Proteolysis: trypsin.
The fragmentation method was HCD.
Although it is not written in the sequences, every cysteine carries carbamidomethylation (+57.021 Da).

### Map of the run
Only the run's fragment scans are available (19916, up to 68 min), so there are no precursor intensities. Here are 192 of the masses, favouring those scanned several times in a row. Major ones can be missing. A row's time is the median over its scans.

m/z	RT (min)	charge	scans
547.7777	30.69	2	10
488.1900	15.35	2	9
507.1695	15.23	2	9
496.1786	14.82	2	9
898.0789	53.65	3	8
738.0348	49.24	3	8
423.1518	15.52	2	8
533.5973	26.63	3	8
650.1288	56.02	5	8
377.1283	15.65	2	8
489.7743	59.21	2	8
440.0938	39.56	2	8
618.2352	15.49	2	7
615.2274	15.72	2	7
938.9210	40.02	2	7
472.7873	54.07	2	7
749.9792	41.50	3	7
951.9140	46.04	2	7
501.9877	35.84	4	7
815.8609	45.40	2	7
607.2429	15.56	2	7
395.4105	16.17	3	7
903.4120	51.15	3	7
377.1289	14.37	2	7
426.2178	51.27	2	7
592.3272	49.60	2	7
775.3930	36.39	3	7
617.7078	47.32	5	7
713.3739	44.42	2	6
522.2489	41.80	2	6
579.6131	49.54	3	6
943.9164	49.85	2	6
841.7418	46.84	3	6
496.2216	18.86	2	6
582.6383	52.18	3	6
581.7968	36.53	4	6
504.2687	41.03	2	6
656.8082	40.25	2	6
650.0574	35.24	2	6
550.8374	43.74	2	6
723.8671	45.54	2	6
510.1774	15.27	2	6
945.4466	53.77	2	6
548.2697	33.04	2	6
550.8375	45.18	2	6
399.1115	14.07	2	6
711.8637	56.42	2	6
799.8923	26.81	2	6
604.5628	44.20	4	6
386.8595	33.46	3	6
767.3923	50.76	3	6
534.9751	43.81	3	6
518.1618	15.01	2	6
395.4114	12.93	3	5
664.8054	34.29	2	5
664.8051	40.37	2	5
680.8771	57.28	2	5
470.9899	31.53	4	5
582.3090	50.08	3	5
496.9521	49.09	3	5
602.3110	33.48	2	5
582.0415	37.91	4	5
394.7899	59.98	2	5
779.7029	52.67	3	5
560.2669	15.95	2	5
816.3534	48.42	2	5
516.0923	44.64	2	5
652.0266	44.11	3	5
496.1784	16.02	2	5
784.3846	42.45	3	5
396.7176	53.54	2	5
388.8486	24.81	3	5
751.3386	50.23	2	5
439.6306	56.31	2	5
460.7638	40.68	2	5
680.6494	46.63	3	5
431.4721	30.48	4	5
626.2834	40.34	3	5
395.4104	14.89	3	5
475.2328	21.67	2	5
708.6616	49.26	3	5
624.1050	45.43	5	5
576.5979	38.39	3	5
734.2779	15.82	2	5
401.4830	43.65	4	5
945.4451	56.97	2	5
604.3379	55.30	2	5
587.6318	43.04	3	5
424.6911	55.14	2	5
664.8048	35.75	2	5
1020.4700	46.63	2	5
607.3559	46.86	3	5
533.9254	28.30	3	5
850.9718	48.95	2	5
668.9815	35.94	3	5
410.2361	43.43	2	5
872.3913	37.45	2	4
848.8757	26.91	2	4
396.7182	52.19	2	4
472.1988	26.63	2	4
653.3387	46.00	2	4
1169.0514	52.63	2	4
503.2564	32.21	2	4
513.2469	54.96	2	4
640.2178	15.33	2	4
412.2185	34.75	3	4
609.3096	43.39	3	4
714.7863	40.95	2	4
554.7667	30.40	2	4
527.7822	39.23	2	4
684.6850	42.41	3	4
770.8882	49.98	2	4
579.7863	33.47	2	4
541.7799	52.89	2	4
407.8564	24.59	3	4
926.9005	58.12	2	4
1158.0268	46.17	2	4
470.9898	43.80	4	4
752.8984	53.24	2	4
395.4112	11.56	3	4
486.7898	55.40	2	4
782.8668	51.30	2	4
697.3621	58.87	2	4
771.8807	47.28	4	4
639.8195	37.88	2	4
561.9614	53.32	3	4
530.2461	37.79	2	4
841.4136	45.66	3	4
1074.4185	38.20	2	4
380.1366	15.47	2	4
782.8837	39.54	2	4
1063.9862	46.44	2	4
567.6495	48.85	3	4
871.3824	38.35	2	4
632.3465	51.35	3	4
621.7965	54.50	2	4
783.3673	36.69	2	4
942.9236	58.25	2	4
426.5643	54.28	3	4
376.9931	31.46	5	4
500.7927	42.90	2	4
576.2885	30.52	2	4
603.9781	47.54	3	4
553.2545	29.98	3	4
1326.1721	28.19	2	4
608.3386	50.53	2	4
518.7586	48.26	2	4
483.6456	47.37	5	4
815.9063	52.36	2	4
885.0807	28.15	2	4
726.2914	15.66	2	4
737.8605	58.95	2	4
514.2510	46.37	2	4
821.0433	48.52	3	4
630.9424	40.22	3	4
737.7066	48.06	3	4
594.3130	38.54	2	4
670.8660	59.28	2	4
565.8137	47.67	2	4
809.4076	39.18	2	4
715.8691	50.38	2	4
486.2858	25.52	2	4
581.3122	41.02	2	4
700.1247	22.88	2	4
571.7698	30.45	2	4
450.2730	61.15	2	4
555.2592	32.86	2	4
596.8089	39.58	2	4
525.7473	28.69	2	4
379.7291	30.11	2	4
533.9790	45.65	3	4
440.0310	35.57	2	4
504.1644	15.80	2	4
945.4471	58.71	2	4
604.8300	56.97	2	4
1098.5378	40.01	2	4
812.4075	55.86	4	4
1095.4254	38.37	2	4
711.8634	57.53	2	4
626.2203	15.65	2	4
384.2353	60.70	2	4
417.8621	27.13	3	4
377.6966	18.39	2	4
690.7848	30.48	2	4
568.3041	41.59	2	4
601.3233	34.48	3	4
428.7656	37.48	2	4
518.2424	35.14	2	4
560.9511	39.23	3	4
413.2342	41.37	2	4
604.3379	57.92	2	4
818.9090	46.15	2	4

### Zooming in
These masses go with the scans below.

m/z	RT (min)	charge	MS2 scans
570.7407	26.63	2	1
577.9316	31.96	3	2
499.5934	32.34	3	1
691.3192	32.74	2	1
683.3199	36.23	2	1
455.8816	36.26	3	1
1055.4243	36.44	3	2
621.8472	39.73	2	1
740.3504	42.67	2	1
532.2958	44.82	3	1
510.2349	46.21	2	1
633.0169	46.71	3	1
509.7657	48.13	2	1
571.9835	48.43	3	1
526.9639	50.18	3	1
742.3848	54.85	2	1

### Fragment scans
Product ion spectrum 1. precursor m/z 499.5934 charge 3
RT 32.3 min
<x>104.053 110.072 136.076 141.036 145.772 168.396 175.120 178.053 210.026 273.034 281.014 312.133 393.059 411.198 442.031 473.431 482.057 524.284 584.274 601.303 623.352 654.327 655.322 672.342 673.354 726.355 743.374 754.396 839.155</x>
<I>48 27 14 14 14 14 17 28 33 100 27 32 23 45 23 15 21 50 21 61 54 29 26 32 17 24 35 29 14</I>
Rank 1: SSHVIVMAATNRPN (prob. 99%)
Fragment matches:
- 104.053: immonium M
- 110.072: immonium H
- 312.133: b3
- 411.198: b4
- 524.284: b5
- 584.274: y5-NH3
- 601.303: y5
- 623.352: b6
- 654.327: y6-H2O
- 655.322: y6-NH3
- 672.342: y6
- 726.355: y7-NH3
- 743.374: y7
- 754.396: b7

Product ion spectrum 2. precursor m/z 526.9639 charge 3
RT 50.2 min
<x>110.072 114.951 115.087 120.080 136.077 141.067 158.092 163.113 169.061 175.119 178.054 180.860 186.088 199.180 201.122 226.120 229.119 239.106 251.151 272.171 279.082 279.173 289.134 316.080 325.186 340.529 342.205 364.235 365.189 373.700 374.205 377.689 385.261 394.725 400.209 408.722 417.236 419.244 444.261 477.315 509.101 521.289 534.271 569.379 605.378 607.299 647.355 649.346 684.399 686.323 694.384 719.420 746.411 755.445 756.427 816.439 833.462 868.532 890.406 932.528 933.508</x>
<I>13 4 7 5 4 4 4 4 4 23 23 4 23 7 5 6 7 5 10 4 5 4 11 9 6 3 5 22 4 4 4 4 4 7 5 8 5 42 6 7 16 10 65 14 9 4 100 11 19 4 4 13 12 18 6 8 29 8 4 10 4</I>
Rank 1: LIHLQNNVLDIMR (prob. 99%)
Fragment matches:
- 110.072: immonium H
- 158.092: y1-NH3
- 175.119: y1
- 199.180: a2
- 201.122: internal LD-CO
- 229.119: internal LD
- 251.151: internal IH
- 289.134: y2-NH3
- 342.205: internal LDI
- 364.235: b3
- 408.722: b7-NH3++
- 417.236: b7++
- 419.244: y3
- 477.315: b4
- 521.289: precursor-NH3+++
- 534.271: y4
- 605.378: b5
- 647.355: y5
- 719.420: b6
- 816.439: b7-NH3
- 833.462: b7
- 932.528: b8

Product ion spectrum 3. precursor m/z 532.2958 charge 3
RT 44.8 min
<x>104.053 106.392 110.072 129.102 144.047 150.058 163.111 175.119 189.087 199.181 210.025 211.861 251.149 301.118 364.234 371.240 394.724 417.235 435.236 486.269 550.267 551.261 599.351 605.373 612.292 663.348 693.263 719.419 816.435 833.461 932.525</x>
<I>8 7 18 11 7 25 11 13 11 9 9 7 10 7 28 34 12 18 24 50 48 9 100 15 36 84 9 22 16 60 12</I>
Compared with scan 2, this peptide measures about 16.00 Da heavier. The peaks in common include that scan's b3, b5, b6, b7, b7++, b8 and y1. Moved by the same mass: that scan's y3 to 435.236, y4 to 550.267, y5 to 663.348.
Rank 1: LIHLQNNVLDIM(+15.99)R (prob. 99%)
Fragment matches:
- 104.053: immonium M
- 110.072: immonium H
- 175.119: y1
- 199.181: a2
- 251.149: internal IH
- 364.234: b3
- 371.240: y3-CH4SO
- 417.235: b7++
- 435.236: y3
- 486.269: y4-CH4SO
- 550.267: y4
- 551.261: y9-NH3++
- 599.351: y5-CH4SO
- 605.373: b5
- 663.348: y5
- 719.419: b6
- 816.435: b7-NH3
- 833.461: b7
- 932.525: b8

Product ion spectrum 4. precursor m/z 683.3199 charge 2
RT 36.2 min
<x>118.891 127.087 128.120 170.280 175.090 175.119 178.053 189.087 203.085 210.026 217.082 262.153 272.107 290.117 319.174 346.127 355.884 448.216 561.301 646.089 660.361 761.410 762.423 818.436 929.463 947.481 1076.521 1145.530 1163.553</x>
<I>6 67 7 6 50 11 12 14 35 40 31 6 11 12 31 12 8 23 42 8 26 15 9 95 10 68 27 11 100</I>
Rank 1: AMSEEGTVLEGSR (prob. 99%)
Fragment matches:
- 175.090: a2
- 175.119: y1
- 189.087: internal SE-CO
- 203.085: b2
- 217.082: internal SE
- 262.153: y2
- 272.107: b3-H2O
- 290.117: b3
- 319.174: y3
- 346.127: internal SEE
- 448.216: y4
- 561.301: y5
- 660.361: y6
- 761.410: y7
- 818.436: y8
- 929.463: y9-H2O
- 947.481: y9
- 1076.521: y10
- 1163.553: y11

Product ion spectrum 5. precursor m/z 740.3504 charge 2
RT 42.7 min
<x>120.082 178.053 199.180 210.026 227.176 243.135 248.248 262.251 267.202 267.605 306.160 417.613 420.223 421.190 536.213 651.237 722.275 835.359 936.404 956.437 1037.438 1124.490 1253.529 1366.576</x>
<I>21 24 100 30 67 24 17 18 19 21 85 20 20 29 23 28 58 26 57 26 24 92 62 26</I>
Rank 1: no confident match

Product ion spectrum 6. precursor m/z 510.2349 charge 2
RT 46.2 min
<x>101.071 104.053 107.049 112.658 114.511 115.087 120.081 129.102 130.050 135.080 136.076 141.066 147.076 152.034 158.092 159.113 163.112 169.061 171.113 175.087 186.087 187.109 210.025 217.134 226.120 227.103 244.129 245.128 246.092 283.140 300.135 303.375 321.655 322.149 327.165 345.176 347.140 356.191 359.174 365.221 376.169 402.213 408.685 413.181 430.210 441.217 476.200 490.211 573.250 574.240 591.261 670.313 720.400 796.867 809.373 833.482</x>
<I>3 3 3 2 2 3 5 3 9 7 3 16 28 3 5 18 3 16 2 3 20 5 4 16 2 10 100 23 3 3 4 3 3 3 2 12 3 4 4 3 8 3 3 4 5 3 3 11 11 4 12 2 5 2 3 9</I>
Rank 1: ANPFMNTPQ (prob. 99%)
Fragment matches:
- 101.071: immonium Q
- 104.053: immonium M
- 120.081: immonium F
- 130.050: y1-NH3
- 147.076: y1
- 158.092: a2
- 169.061: b2-NH3
- 186.087: b2
- 217.134: internal PF-CO
- 226.120: y2-H2O
- 227.103: y2-NH3
- 244.129: y2
- 245.128: internal PF
- 246.092: internal MN
- 283.140: b3
- 327.165: y3-H2O
- 345.176: y3
- 347.140: internal MNT
- 359.174: internal NPF
- 376.169: internal PFM
- 402.213: a4
- 413.181: b4-NH3
- 430.210: b4
- 490.211: internal NPFM
- 591.261: internal PFMNT

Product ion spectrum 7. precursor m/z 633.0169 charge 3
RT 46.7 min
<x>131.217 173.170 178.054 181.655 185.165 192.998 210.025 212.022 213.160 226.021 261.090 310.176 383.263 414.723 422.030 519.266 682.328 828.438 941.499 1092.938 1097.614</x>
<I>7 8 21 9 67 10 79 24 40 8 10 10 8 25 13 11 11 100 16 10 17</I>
Rank 1: VIVAMERGVIPGNLHYK at M+1 (prob. 70%)
Fragment matches:
- 185.165: a2
- 213.160: b2
- 261.090: internal ME
- 310.176: y2
- 383.263: b4
- 414.723: y7++
- 519.266: internal PGNLH
- 682.328: internal PGNLHY
- 828.438: y7
- 1097.614: y10

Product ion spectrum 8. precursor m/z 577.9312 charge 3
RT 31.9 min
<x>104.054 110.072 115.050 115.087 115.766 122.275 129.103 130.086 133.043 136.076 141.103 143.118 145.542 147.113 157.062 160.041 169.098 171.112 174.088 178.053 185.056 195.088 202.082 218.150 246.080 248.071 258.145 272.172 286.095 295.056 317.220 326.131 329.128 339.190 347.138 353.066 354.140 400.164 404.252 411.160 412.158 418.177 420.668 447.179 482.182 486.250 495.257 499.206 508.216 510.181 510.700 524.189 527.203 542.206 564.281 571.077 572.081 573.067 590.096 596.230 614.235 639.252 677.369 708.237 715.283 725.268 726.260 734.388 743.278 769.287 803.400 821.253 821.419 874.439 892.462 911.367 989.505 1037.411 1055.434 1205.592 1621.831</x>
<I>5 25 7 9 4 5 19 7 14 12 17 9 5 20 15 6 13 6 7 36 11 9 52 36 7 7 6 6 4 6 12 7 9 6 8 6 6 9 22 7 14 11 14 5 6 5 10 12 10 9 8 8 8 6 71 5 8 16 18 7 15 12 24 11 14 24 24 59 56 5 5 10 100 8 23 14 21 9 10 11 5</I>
Rank 1: SNMGHSEPASGLCSVAK (prob. 99%)
Fragment matches:
- 104.054: immonium M
- 110.072: immonium H
- 129.103: y1-H2O
- 130.086: y1-NH3
- 133.043: immonium C(cam)
- 141.103: internal PA-CO
- 143.118: internal GL-CO
- 147.113: y1
- 169.098: internal PA
- 171.112: internal GL
- 174.088: a2
- 185.056: b2-NH3
- 195.088: internal GH
- 202.082: b2
- 218.150: y2
- 248.071: internal CS
- 258.145: internal SGL
- 317.220: y3
- 326.131: internal MGH
- 329.128: internal CSV-H2O
- 339.190: y6++
- 347.138: internal CSV
- 354.140: internal HSE
- 404.252: y4
- 411.160: internal GHSE
- 412.158: b8-NH3++
- 418.177: internal SGLC
- 420.668: b8++
- 447.179: b9-H2O++
- 486.250: y10-H2O++
- 495.257: y10++
- 499.206: a5
- 510.181: b5-NH3
- 527.203: b5
- 564.281: y5
- 596.230: b6-H2O
- 614.235: b6
- 677.369: y6
- 715.283: a7
- 725.268: b7-H2O
- 726.260: b7-NH3
- 734.388: y7
- 743.278: b7
- 803.400: y8-H2O
- 821.419: y8
- 874.439: y9-H2O
- 892.462: y9
- 911.367: b9
- 989.505: y10
- 1037.411: b11-H2O
- 1055.434: b11
- 1205.592: y12

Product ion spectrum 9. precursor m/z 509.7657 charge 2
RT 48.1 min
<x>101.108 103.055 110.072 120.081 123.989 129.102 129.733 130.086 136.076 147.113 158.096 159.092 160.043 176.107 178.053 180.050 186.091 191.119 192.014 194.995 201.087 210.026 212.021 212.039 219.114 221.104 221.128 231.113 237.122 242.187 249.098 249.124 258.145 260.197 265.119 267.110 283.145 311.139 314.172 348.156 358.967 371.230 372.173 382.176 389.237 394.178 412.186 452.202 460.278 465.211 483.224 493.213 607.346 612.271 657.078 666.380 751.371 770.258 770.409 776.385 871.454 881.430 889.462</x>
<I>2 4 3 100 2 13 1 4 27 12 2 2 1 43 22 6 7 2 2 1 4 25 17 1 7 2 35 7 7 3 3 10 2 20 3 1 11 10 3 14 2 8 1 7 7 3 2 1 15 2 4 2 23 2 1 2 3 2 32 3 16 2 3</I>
Rank 1: FTYFAELK (prob. 99%)
Fragment matches:
- 101.108: immonium K
- 120.081: immonium F
- 129.102: y1-H2O
- 130.086: y1-NH3
- 136.076: immonium Y
- 147.113: y1
- 191.119: internal FA-CO
- 201.087: internal AE
- 219.114: internal FA
- 221.128: a2
- 231.113: b2-H2O
- 237.122: internal TY-CO
- 242.187: y2-H2O
- 249.124: b2
- 260.197: y2
- 265.119: internal TY
- 283.145: internal YF-CO
- 311.139: internal YF
- 314.172: internal AEL
- 348.156: internal FAE
- 371.230: y3-H2O
- 382.176: internal YFA
- 389.237: y3
- 394.178: b3-H2O
- 412.186: b3
- 460.278: y4
- 483.224: internal TYFA
- 607.346: y5
- 770.409: y6
- 871.454: y7

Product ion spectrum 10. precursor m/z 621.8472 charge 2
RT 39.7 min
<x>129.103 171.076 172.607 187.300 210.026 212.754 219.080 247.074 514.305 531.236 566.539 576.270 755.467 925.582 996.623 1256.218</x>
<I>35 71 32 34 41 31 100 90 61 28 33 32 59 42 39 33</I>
Rank 1: DMAGLLKPQAAK (prob. 90%)
Fragment matches:
- 129.103: y1-H2O
- 219.080: a2
- 247.074: b2
- 514.305: y5
- 755.467: y7
- 925.582: y9
- 996.623: y10

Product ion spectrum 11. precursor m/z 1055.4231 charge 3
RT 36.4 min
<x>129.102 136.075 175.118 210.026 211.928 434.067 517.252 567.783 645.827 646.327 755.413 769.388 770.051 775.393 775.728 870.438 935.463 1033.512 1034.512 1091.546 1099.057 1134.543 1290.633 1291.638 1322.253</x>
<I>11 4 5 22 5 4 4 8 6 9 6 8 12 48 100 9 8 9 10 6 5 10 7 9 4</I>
Rank 1: unassigned

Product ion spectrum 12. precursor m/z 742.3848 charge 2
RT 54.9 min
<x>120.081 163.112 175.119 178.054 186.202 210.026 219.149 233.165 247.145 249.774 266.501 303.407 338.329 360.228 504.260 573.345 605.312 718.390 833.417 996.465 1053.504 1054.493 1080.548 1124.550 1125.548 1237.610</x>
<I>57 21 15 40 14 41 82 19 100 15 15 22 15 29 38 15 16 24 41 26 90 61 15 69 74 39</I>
Rank 1: VFLAGYDLTPTMR (prob. 99%)
Fragment matches:
- 120.081: immonium F
- 175.119: y1
- 219.149: a2
- 247.145: b2
- 360.228: b3
- 504.260: y4
- 605.312: y5
- 718.390: y6
- 833.417: y7
- 1053.504: y9
- 1124.550: y10
- 1125.548: y10 isotope
- 1237.610: y11

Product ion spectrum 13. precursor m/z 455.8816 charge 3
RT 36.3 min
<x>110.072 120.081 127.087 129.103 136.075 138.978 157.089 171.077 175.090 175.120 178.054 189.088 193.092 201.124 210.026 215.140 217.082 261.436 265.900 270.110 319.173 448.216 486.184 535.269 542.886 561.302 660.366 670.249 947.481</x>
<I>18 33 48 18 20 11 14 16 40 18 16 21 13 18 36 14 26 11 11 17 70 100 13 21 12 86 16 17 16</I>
The same neutral mass as scan 4, in a different charge state and at about the same time. The peaks in common include scan 4's y1, y3, y4, y5, y6 and y9.
Rank 1: AMSEEGTVLEGSR (prob. 99%)
Fragment matches:
- 175.090: a2
- 175.120: y1
- 189.088: internal SE-CO
- 201.124: internal TV
- 217.082: internal SE
- 319.173: y3
- 448.216: y4
- 561.302: y5
- 660.366: y6
- 947.481: y9

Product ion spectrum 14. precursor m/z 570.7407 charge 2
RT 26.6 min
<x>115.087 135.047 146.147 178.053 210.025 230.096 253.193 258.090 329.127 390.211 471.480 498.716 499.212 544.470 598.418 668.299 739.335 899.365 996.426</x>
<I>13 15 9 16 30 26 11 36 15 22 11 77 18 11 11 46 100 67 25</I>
Rank 1: GSPCAYDQSR (prob. 99%)
Fragment matches:
- 230.096: internal PC-CO
- 258.090: internal PC
- 329.127: internal PCA
- 390.211: y3
- 498.716: y8++
- 668.299: y5
- 739.335: y6
- 899.365: y7
- 996.426: y8

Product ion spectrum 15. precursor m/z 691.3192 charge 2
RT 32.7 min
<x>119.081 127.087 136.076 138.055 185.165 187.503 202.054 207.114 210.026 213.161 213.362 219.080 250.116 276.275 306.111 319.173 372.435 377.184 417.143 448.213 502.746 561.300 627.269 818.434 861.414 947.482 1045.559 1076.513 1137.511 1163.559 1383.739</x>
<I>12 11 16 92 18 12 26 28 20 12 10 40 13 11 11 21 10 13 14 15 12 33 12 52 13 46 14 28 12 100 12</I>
Compared with scan 4, the neutral mass is about 16.00 Da heavier. Recurring here: scan 4's y3, y4, y5, y8, y9, y10 and y11. Shifted by that mass: that scan's b2 to 219.080, b3 to 306.111.
Rank 1: AM(+15.99)SEEGTVLEGSR (prob. 99%)
Fragment matches:
- 185.165: internal VL-CO
- 213.161: internal VL
- 219.080: b2
- 306.111: b3
- 319.173: y3
- 417.143: b4-H2O
- 448.213: y4
- 561.300: y5
- 818.434: y8
- 947.482: y9
- 1076.513: y10
- 1163.559: y11

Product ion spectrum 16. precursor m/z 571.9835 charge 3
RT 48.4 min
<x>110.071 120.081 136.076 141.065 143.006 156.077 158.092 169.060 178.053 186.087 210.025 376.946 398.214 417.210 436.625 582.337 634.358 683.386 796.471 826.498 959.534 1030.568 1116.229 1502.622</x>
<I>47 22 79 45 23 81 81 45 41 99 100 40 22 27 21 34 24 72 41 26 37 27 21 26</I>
Rank 1: NAGQISLAYLTAINHK (prob. 45%); alternatively NAGQLSLAYLTAINHK (prob. 45%)
Fragment matches (first sequence):
- 110.071: immonium H
- 136.076: immonium Y
- 158.092: a2
- 169.060: b2-NH3
- 186.087: b2
- 398.214: y3
- 582.337: y5
- 683.386: y6
- 796.471: y7
- 959.534: y8
- 1030.568: y9

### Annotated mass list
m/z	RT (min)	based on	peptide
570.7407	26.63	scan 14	GSPCAYDQSR
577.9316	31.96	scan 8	SNMGHSEPASGLCSVAK
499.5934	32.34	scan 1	SSHVIVMAATNRPN
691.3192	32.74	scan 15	AM(+15.99)SEEGTVLEGSR
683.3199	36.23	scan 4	AMSEEGTVLEGSR
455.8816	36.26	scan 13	AMSEEGTVLEGSR
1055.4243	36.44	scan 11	unknown
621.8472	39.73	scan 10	DMAGLLKPQAAK
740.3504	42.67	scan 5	unknown
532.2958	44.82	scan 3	LIHLQNNVLDIM(+15.99)R
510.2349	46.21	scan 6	ANPFMNTPQ
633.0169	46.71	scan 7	VIVAMERGVIPGNLHYK at M+1 (uncertain)
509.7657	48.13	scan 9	FTYFAELK
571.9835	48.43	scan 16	NAGQISLAYLTAINHK (I or L uncertain)
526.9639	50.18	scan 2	LIHLQNNVLDIMR
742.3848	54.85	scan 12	VFLAGYDLTPTMR